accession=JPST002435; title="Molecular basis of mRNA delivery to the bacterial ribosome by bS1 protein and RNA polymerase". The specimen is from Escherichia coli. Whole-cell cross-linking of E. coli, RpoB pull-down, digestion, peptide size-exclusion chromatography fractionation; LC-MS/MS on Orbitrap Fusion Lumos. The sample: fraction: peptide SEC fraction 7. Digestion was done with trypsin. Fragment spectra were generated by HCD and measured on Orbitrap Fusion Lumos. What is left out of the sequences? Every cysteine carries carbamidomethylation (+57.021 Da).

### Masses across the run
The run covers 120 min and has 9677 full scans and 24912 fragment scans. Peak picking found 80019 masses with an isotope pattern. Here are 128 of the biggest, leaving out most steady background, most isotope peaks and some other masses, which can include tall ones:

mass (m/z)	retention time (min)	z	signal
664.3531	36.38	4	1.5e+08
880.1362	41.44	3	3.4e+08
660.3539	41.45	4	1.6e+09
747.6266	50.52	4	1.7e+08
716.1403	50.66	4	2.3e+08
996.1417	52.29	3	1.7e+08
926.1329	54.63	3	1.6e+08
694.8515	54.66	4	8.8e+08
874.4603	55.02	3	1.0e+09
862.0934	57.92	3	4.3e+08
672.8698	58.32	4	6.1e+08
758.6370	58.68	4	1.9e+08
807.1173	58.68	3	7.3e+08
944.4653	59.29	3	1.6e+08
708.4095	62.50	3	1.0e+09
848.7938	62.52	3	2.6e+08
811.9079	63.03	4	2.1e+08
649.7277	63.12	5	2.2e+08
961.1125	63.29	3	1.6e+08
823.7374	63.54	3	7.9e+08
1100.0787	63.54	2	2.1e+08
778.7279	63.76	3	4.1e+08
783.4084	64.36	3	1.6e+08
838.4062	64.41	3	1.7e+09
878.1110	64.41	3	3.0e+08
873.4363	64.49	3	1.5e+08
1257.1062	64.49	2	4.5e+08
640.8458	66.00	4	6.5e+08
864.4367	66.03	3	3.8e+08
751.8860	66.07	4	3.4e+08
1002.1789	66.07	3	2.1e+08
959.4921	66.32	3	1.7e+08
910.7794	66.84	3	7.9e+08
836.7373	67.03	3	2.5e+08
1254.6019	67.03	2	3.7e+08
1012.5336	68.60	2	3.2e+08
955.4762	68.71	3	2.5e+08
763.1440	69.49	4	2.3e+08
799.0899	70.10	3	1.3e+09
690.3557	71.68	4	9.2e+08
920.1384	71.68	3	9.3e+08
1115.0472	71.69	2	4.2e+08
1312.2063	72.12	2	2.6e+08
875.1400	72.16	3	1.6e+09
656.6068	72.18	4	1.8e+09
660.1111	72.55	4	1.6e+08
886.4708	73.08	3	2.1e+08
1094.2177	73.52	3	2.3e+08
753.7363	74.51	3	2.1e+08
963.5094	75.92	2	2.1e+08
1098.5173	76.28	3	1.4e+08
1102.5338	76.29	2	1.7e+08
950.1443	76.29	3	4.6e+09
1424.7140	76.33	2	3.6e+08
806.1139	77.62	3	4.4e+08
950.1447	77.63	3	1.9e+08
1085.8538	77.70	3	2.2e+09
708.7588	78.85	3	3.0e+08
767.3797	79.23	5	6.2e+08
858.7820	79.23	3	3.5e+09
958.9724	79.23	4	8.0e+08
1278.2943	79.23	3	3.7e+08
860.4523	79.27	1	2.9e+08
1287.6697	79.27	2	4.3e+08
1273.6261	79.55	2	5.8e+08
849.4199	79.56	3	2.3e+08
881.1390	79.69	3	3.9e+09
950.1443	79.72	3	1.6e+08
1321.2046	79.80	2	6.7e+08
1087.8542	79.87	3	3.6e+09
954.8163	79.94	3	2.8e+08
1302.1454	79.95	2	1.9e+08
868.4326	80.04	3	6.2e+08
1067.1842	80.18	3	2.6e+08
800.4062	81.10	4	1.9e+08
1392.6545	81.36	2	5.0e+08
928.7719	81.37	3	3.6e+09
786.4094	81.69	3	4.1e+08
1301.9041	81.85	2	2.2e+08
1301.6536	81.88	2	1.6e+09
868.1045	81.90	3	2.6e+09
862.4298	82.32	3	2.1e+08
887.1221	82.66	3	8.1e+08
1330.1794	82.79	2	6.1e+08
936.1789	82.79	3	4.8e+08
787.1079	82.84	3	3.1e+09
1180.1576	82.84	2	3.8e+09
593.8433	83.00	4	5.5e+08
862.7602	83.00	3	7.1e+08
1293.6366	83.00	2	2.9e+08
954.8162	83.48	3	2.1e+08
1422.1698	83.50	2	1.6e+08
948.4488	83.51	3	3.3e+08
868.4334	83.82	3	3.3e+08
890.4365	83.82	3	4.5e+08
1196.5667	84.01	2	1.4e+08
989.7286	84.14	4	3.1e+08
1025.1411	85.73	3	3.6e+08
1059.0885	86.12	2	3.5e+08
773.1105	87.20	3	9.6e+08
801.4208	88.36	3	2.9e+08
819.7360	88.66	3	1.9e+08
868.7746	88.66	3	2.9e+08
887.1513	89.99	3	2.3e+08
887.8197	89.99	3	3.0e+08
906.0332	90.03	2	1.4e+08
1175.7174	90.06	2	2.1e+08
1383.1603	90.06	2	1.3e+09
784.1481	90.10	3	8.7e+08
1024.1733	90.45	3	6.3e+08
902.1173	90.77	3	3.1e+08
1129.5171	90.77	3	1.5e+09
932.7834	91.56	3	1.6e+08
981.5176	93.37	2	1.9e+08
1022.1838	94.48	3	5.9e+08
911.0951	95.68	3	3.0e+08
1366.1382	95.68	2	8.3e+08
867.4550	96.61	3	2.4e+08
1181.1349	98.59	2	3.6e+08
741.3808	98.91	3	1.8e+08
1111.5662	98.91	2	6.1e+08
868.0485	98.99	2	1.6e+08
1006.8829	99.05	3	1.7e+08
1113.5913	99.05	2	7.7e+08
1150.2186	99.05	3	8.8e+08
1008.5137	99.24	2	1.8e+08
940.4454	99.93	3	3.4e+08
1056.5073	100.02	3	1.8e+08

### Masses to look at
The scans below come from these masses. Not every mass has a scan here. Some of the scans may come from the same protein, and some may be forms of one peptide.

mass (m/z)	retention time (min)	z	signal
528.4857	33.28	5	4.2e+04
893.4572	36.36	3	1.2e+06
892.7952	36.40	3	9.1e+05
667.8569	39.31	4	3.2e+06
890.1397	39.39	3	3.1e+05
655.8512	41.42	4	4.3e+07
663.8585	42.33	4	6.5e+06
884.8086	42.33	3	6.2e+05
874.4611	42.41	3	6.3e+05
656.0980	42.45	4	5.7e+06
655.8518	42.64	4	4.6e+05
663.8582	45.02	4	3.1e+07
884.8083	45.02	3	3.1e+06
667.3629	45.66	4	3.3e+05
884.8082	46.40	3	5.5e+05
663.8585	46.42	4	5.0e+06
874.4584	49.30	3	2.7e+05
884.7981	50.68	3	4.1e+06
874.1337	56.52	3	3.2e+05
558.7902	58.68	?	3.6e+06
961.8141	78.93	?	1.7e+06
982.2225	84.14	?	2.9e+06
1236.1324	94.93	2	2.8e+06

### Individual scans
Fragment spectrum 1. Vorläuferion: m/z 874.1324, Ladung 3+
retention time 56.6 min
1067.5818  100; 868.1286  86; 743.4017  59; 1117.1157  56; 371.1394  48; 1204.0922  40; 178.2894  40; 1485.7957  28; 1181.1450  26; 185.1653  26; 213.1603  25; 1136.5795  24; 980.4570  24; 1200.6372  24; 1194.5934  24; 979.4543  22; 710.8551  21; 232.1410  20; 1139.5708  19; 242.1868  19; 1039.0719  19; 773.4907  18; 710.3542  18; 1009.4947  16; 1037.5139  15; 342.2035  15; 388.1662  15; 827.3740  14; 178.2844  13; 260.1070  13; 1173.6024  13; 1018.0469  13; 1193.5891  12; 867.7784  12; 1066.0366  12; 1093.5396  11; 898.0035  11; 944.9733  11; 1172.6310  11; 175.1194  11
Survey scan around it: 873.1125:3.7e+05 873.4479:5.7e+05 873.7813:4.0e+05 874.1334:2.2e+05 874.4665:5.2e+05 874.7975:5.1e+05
Assigned peaks: 1067.5818 [y20^2] | 868.1286 [prec-18^3] | 743.4017 [y13^2] | 1117.1157 [y21^2] | 371.1394 [b3-17] | 1485.7957 [y13] | 1181.1450 [y22^2] | 185.1653 [LV-28 internal] | 213.1603 [LV internal] | 1039.0719 [y19^2] | 773.4907 [y7] | 388.1662 [b3] | 260.1070 [b2] | 1066.0366 [b20-18^2] | 898.0035 [y16^2] | 1172.6310 [y22-17^2] | 175.1194 [y1]
Top candidate: QMQVGGKD[Dehydrated]PLVPEENDKTTVIALR
Conf.: 35%
Other possibilities: none of these - 65%
Protein: DNA-directed RNA polymerase subunit omega (rpoZ, P0A802), if the peptide is right

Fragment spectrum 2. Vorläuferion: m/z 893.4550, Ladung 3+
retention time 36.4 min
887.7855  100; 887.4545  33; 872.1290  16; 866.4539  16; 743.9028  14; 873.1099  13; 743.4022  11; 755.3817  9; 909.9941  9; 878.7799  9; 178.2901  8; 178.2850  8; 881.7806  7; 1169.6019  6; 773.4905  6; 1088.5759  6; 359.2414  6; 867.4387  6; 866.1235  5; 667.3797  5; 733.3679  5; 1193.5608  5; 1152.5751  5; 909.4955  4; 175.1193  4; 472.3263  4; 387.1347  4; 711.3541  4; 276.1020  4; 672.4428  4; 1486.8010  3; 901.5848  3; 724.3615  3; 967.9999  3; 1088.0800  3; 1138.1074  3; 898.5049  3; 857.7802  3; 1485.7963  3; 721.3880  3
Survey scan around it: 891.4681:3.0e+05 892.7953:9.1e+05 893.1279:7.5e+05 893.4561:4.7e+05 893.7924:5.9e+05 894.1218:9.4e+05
Assigned peaks: 887.7855 [prec-17^3] | 887.4545 [prec-18^3] | 755.3817 [y13^2] | 1169.6019 [b11] | 773.4905 [y7] | 1088.5759 [y20^2] | 359.2414 [y3] | 1152.5751 [b11-17] | 175.1193 [y1] | 472.3263 [y4] | 387.1347 [b3-17] | 276.1020 [b2] | 672.4428 [y6] | 901.5848 [y8] | 1138.1074 [y21^2]
Top candidate: QM[Oxidation]QVGGKDPLVPEENDKTTVIALR, carrying an aluminium ion in place of three protons (+23.958 Da) at an undetermined site
Conf.: 40%
Other possibilities: none of these - 60%
Protein: DNA-directed RNA polymerase subunit omega (rpoZ, P0A802), if the peptide is right

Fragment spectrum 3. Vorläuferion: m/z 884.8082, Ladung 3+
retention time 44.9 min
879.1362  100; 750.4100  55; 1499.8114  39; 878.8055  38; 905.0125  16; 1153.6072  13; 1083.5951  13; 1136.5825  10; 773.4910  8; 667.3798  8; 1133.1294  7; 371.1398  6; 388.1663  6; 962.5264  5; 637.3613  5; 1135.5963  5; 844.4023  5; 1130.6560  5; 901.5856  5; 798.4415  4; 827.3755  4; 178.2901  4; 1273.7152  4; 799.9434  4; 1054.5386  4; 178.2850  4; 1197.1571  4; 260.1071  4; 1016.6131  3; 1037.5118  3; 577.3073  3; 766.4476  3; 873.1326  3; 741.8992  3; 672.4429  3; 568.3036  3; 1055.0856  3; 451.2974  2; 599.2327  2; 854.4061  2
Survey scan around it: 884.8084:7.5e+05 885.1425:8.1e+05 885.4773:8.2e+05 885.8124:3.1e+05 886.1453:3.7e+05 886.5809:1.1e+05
Assigned peaks: 879.1362 [prec-17^3] | 750.4100 [y13^2] | 1499.8114 [y13] | 878.8055 [prec-18^3] | 905.0125 [y16^2] | 1153.6072 [b11] | 1083.5951 [y20^2] | 1136.5825 [b11-17] | 773.4910 [y7] | 1133.1294 [y21^2] | 371.1398 [b3-17] | 388.1663 [b3] | 962.5264 [y17^2] | 637.3613 [y11^2] | 1135.5963 [b11-18] | 844.4023 [b8] | 1130.6560 [y10] | 901.5856 [y8] | 798.4415 [y22^3] | 827.3755 [b8-17] | 1273.7152 [y11] | 799.9434 [y14^2] | 1054.5386 [b10] | 1197.1571 [y22^2] | 260.1071 [b2] | 1016.6131 [y9] | 1037.5118 [b10-17] | 577.3073 [b11^2] | 741.8992 [y13-17^2] | 672.4429 [y6] | 568.3036 [b11-18^2] | 1055.0856 [y19^2] | 451.2974 [y8^2] | 599.2327 [PEE[Methyl]ND internal]
Top candidate: QMQVGGKDPLVPEE[Methyl]NDKTTVIALR
Conf.: 90%
Protein: DNA-directed RNA polymerase subunit omega (rpoZ, P0A802)

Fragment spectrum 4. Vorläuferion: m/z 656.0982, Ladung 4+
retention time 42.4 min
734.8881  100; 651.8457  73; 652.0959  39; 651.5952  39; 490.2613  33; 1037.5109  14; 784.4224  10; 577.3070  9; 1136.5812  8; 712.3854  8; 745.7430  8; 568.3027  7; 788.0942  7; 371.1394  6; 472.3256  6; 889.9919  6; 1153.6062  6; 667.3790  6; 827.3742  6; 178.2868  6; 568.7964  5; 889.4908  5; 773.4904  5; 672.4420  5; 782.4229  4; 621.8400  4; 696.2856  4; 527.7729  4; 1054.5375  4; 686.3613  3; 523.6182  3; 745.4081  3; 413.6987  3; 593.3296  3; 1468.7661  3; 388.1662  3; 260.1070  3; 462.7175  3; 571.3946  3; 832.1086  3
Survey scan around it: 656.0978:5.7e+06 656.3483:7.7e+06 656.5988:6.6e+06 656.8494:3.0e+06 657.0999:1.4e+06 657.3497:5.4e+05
Assigned peaks: 734.8881 [y13-17^2] | 651.8457 [prec-17^4] | 652.0959 [prec-17^4 iso1] | 651.5952 [prec-18^4] | 1037.5109 [b10] | 784.4224 [y14-17^2] | 1136.5812 [b11] | 371.1394 [b3] | 472.3256 [y4] | 889.9919 [y16-17^2 iso1] | 827.3742 [b8] | 568.7964 [b11^2] | 889.4908 [y16-17^2] | 773.4904 [y7] | 672.4420 [y6] | 621.8400 [y11-17^2] | 686.3613 [y12-17^2] | 1468.7661 [y13-17] | 260.1070 [MQ internal] | 462.7175 [b9^2] | 571.3946 [y5]
Top candidate: [Gln->pyro-Glu]-QMQVGGKDPLVPEENDKTTVIALR
Conf.: 90%
Protein: DNA-directed RNA polymerase subunit omega (rpoZ, P0A802)

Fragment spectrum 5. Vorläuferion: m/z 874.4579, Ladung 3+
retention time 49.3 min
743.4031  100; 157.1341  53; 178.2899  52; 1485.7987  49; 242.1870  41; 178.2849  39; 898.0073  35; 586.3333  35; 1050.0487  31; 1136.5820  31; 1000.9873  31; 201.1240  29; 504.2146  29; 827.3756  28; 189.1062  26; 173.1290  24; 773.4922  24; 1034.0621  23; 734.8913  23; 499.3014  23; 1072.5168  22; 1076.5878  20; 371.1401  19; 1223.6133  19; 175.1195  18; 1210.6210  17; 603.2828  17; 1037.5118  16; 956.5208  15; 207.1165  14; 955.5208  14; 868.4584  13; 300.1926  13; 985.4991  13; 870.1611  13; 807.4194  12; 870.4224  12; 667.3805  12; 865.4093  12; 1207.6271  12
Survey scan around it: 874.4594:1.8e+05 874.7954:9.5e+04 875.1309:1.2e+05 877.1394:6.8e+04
Same neutral mass as scan 4, in a different charge state, but 7 min later. Recurring here: scan 4's b3, b8, b10, b11 and y7.
Assigned peaks: 743.4031 [y13^2] | 1485.7987 [y13] | 898.0073 [y16^2] | 1136.5820 [b11] | 827.3756 [b8] | 773.4922 [y7] | 734.8913 [y13-17^2] | 1076.5878 [y20^2] | 371.1401 [b3] | 175.1195 [y1] | 1037.5118 [b10] | 955.5208 [y17^2] | 868.4584 [prec-18^3]
Top candidate: [Gln->pyro-Glu]-QMQVGGKDPLVPEENDKTTVIALR
Conf.: 90%
Protein: DNA-directed RNA polymerase subunit omega (rpoZ, P0A802)

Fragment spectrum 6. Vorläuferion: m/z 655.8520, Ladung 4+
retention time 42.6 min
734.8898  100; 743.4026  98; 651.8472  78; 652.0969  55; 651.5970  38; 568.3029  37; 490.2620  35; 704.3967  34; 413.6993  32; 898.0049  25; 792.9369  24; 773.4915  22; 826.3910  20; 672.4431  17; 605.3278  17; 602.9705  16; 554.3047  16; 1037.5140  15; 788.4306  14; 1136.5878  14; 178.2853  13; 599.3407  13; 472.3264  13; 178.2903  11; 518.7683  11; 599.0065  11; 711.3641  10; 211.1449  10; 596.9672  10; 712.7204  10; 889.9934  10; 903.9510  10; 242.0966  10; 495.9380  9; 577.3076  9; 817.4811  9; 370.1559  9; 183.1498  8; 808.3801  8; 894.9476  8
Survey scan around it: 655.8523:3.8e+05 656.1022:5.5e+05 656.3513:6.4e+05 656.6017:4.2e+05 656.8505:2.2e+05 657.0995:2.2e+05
Assigned peaks: 734.8898 [y13-17^2] | 743.4026 [y13^2] | 651.8472 [prec-17^4 iso1] | 652.0969 [prec-17^4 iso2] | 651.5970 [prec-17^4] | 568.3029 [b11^2] | 413.6993 [b8^2] | 898.0049 [y16^2] | 792.9369 [y14^2] | 773.4915 [y7] | 826.3910 [b8] | 672.4431 [y6] | 599.3407 [y16^3 iso1] | 472.3264 [y4] | 518.7683 [b10^2] | 599.0065 [y16^3] | 711.3641 [b7-18] | 211.1449 [PL internal] | 242.0966 [b2-18] | 495.9380 [y13^3] | 370.1559 [b3-18] | 183.1498 [PL-28 internal] | 808.3801 [b8-18]
Top candidate: QMQVGGKD[Dehydrated]PLVPEENDKTTVIALR
Conf.: 35%
Other possibilities: none of these - 65%
Protein: DNA-directed RNA polymerase subunit omega (rpoZ, P0A802), if the peptide is right

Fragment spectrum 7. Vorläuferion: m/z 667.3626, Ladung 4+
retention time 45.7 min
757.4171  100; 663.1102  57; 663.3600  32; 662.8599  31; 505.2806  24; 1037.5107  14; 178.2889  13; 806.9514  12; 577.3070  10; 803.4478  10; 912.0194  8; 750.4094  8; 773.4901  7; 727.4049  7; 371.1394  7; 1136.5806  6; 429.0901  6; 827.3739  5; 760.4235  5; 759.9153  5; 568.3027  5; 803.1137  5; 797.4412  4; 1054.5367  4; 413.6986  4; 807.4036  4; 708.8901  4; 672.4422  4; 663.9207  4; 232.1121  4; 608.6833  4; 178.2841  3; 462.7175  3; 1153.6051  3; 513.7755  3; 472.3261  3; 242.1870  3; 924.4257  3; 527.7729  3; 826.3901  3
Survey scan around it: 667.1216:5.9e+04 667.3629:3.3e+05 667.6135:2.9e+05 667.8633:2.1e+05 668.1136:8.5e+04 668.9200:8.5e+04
Assigned peaks: no assignments
Top candidate: no peptide assigned

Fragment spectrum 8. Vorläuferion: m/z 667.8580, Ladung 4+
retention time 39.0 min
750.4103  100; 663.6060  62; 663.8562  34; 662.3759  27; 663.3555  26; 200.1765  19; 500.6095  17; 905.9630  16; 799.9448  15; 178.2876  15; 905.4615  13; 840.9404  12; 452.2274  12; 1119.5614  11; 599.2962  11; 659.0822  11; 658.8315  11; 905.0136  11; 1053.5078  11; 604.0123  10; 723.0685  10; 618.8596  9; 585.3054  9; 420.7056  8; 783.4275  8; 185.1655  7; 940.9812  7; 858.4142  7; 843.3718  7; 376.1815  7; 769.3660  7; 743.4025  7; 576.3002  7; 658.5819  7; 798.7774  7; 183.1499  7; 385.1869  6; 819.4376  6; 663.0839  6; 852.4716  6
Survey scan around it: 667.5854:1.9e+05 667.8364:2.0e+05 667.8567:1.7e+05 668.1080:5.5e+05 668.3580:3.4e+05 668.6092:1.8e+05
Assigned peaks: 750.4103 [y13^2] | 663.6060 [prec-17^4] | 663.8562 [prec-17^4 iso1] | 663.3555 [prec-18^4] | 500.6095 [y13^3] | 799.9448 [y14^2] | 905.0136 [y16^2] | 1053.5078 [b10-17] | 585.3054 [b11^2] | 843.3718 [b8-17] | 576.3002 [b11-18^2]
Top candidate: QM[Oxidation]QVGGKDPLVPE[Methyl]ENDKTTVIALR
Conf.: 15%
Other possibilities: QM[Oxidation]QVGGKDPLVPEE[Methyl]NDKTTVIALR - 15%; QM[Oxidation]QVGGKDPLVPEEND[Methyl]KTTVIALR - 5%; none of these - 65%
Too few site-determining ions to place the modification firmly.
Protein: DNA-directed RNA polymerase subunit omega (rpoZ, P0A802), if the peptide is right

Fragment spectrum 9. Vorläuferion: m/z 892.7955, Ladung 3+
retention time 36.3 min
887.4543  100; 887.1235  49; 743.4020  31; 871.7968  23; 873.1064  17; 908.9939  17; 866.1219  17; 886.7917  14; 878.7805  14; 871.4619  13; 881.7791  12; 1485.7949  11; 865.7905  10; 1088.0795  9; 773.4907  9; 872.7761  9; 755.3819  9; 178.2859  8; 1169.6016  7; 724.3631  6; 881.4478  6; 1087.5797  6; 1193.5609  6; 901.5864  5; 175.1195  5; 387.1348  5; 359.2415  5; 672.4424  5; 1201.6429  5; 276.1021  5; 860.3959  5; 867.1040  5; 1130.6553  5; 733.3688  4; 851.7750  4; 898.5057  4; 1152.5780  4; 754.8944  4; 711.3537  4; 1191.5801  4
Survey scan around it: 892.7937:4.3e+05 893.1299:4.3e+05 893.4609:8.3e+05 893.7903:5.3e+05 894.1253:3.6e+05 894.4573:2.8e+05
Assigned peaks: no assignments
Top candidate: not identified

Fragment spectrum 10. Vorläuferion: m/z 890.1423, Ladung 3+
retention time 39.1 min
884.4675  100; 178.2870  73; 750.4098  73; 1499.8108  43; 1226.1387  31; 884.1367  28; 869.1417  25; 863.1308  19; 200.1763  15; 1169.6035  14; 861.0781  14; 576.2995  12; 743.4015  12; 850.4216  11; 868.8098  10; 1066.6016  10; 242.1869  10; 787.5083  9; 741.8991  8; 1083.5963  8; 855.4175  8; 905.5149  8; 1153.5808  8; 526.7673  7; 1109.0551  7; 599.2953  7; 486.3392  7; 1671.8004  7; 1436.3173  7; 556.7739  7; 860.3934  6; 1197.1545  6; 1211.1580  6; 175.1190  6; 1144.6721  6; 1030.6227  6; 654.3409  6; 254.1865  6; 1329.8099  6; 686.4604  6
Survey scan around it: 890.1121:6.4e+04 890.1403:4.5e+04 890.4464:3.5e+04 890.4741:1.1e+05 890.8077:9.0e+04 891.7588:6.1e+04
Assigned peaks: no assignments
Top candidate: unknown

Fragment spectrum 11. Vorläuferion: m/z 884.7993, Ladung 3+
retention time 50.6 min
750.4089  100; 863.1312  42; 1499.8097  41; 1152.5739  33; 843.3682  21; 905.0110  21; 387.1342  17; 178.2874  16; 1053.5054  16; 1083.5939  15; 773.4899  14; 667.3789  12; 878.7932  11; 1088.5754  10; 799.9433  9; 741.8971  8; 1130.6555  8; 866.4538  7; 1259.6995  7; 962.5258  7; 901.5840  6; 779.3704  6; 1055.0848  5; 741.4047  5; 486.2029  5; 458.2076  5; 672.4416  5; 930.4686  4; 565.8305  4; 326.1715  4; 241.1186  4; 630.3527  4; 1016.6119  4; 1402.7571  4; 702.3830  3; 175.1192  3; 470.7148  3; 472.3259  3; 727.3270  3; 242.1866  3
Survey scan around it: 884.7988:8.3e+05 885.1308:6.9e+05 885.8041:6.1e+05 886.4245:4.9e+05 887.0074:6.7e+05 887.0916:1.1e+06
Same precursor as scan 3, but 6 min later. A modification may sit on another residue here, which would move the fragments between the two sites. Shared peaks include that scan's y10, y13, y13^2, y14^2, y16^2, y17^2, y19^2 and y20^2.
Assigned peaks: 750.4089 [y13^2] | 1499.8097 [y13] | 905.0110 [y16^2] | 1083.5939 [y20^2] | 773.4899 [y7] | 799.9433 [y14^2] | 741.8971 [y13-17^2] | 1130.6555 [y10] | 1259.6995 [y11] | 962.5258 [y17^2] | 901.5840 [y8] | 1055.0848 [y19^2] | 741.4047 [y13-18^2] | 672.4416 [y6] | 565.8305 [y10^2] | 326.1715 [DPL internal] | 241.1186 [PE[Methyl] internal] | 630.3527 [y11^2] | 1016.6119 [y9] | 1402.7571 [y12] | 175.1192 [y1] | 472.3259 [y4] | 727.3270 [PE[Methyl]ENDK internal]
Top candidate: QMQVGGKDPLVPE[Methyl]ENDKTTVIALR
Conf.: 90%
Protein: DNA-directed RNA polymerase subunit omega (rpoZ, P0A802)

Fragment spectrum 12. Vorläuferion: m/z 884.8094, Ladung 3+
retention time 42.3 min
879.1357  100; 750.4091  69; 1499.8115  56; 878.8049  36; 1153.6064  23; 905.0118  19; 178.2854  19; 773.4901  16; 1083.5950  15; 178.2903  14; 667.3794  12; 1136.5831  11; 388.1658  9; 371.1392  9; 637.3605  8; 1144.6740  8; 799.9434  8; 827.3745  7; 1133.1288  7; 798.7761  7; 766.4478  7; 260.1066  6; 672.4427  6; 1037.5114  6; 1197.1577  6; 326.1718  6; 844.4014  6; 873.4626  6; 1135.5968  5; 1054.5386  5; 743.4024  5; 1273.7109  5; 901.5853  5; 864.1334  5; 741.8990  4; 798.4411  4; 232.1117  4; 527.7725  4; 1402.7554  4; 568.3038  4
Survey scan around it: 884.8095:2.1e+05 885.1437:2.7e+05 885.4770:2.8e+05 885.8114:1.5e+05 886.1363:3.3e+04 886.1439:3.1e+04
Assigned peaks: no assignments
Top candidate: not identified

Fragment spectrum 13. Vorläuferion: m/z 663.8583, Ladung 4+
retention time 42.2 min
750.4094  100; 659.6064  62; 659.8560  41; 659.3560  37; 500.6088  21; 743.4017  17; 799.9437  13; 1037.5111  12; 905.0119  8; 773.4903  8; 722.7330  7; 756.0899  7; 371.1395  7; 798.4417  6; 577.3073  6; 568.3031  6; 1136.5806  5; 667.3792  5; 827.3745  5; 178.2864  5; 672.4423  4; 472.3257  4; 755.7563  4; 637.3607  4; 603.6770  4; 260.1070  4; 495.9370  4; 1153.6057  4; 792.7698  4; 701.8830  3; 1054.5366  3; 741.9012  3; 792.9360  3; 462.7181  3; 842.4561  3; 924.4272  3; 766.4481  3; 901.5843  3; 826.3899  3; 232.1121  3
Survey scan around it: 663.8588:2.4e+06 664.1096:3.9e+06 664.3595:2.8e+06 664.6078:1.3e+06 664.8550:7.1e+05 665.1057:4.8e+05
Assigned peaks: no assignments
Top candidate: unassigned

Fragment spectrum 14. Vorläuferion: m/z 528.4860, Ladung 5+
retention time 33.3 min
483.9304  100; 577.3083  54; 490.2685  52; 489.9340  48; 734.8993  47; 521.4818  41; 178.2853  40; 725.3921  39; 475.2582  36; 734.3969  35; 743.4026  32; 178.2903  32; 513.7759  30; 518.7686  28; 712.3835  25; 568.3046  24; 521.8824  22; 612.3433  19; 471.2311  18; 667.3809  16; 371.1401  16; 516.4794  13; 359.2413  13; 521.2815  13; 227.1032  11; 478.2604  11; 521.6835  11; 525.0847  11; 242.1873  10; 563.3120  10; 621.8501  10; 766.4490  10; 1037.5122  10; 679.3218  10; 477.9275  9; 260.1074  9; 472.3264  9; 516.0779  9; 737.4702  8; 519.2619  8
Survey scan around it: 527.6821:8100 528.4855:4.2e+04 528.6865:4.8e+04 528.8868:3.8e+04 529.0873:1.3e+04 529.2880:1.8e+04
Relative to scan 3, the neutral mass is about 14.01 Da lighter. The peaks in common include scan 3's b2 and b11^2. Moved by the same mass, divided by the ion's charge: scan 3's y13^2 to 743.4026.
Assigned peaks: 577.3083 [b11^2] | 734.8993 [y13-18^2 iso1] | 734.3969 [y13-18^2] | 743.4026 [y13^2] | 518.7686 [b10-18^2] | 568.3046 [b11-18^2] | 471.2311 [b9^2] | 371.1401 [b3-17] | 359.2413 [y3] | 525.0847 [prec-17^5] | 1037.5122 [b10-17] | 260.1074 [b2] | 472.3264 [y4] | 519.2619 [b10-17^2]
Top candidate: QMQVGGKDPLVPEENDKTTVIALR
Conf.: 60%
Other possibilities: none of these - 40%
Protein: DNA-directed RNA polymerase subunit omega (rpoZ, P0A802), if the peptide is right

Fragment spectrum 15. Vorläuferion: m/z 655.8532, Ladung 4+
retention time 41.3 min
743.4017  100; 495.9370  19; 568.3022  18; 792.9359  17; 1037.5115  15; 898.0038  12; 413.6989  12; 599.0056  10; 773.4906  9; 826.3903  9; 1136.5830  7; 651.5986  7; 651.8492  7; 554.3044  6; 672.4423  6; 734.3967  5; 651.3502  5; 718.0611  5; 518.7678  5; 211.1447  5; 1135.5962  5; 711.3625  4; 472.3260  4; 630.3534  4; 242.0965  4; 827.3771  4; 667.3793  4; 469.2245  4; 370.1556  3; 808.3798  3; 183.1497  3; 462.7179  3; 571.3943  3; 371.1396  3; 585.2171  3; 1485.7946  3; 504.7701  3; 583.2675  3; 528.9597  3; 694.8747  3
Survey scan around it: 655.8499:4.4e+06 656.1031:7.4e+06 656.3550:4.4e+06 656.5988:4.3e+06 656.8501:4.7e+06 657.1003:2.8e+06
Assigned peaks: 743.4017 [y13^2] | 495.9370 [y13^3] | 568.3022 [b11^2] | 792.9359 [y14^2] | 898.0038 [y16^2] | 413.6989 [b8^2] | 599.0056 [y16^3] | 773.4906 [y7] | 826.3903 [b8] | 651.5986 [prec-17^4] | 651.8492 [prec-17^4 iso1] | 672.4423 [y6] | 734.3967 [y13-18^2] | 651.3502 [prec-18^4] | 518.7678 [b10^2] | 211.1447 [PL internal] | 1135.5962 [b11] | 711.3625 [b7-18] | 472.3260 [y4] | 630.3534 [y11^2] | 242.0965 [b2-18] | 469.2245 [b4-18] | 370.1556 [b3-18] | 808.3798 [b8-18] | 183.1497 [PL-28 internal] | 571.3943 [y5] | 371.1396 [b3-17] | 585.2171 [PEEND internal] | 1485.7946 [y13] | 583.2675 [b6-18] | 528.9597 [y14^3] | 694.8747 [y12^2]
Top candidate: QMQVGGKD[Dehydrated]PLVPEENDKTTVIALR
Conf.: 35%
Other possibilities: none of these - 65%
Protein: DNA-directed RNA polymerase subunit omega (rpoZ, P0A802), if the peptide is right

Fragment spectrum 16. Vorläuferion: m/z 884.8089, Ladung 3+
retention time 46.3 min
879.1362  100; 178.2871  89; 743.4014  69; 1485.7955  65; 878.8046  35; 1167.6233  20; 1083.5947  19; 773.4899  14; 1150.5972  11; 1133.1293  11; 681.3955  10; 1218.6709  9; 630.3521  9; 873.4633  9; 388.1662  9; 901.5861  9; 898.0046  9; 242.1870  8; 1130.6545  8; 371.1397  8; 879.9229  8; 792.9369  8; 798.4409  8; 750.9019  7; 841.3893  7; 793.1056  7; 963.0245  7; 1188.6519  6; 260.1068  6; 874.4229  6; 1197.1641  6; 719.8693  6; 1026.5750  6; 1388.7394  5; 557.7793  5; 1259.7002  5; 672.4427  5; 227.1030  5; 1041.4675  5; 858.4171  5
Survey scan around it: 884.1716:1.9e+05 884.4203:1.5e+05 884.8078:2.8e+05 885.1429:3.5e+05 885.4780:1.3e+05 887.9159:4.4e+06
The same precursor as scan 3. A modification may sit on another residue here, which would move the fragments between the two sites. Shared peaks include scan 3's y6, y7, y8, y10, y20^2, y21^2, y22^2 and y22^3.
Assigned peaks: 879.1362 [prec-17^3] | 743.4014 [y13^2] | 1485.7955 [y13] | 878.8046 [prec-18^3] | 1167.6233 [b11] | 1083.5947 [y20^2] | 773.4899 [y7] | 1150.5972 [b11-17] | 1133.1293 [y21^2] | 630.3521 [y11^2] | 388.1662 [b3] | 901.5861 [y8] | 898.0046 [y16^2] | 1130.6545 [y10] | 371.1397 [b3-17] | 792.9369 [y14^2] | 798.4409 [y22^3] | 841.3893 [b8-17] | 1188.6519 [y22-17^2] | 260.1068 [b2] | 1197.1641 [y22^2] | 1026.5750 [y18^2] | 1388.7394 [y12] | 1259.7002 [y11] | 672.4427 [y6] | 227.1030 [D[Methyl]P internal] | 858.4171 [b8]
Top candidate: QMQVGGKD[Methyl]PLVPEENDKTTVIALR
Conf.: 90%
Protein: DNA-directed RNA polymerase subunit omega (rpoZ, P0A802)

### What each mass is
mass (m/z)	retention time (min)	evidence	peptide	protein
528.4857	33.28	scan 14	QMQVGGKDPLVPEENDKTTVIALR (uncertain)	rpoZ, if the peptide is right
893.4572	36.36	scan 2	QM[Oxidation]QVGGKDPLVPEENDKTTVIALR + an aluminium ion in place of three protons (+23.958 Da) (site open) (only a guess)	rpoZ, if the peptide is right
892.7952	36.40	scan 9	unlabelled	-
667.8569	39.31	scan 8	QM[Oxidation]QVGGKDPLVPE[Methyl]ENDKTTVIALR (only a guess)	rpoZ, if the peptide is right
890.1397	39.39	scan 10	unlabelled	-
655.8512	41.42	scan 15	QMQVGGKD[Dehydrated]PLVPEENDKTTVIALR (only a guess)	rpoZ, if the peptide is right
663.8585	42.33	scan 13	unlabelled	-
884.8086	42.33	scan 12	unlabelled	-
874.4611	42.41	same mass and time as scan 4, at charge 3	[Gln->pyro-Glu]-QMQVGGKDPLVPEENDKTTVIALR	rpoZ
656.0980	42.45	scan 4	[Gln->pyro-Glu]-QMQVGGKDPLVPEENDKTTVIALR	rpoZ
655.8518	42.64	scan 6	QMQVGGKD[Dehydrated]PLVPEENDKTTVIALR (only a guess)	rpoZ, if the peptide is right
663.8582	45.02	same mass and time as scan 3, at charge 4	QMQVGGKDPLVPEE[Methyl]NDKTTVIALR	rpoZ
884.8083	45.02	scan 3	QMQVGGKDPLVPEE[Methyl]NDKTTVIALR	rpoZ
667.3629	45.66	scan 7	unlabelled	-
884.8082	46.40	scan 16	QMQVGGKD[Methyl]PLVPEENDKTTVIALR	rpoZ
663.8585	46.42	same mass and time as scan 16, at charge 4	QMQVGGKD[Methyl]PLVPEENDKTTVIALR	rpoZ
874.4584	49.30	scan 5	[Gln->pyro-Glu]-QMQVGGKDPLVPEENDKTTVIALR	rpoZ
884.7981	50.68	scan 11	QMQVGGKDPLVPE[Methyl]ENDKTTVIALR	rpoZ
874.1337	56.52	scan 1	QMQVGGKD[Dehydrated]PLVPEENDKTTVIALR (only a guess)	rpoZ, if the peptide is right
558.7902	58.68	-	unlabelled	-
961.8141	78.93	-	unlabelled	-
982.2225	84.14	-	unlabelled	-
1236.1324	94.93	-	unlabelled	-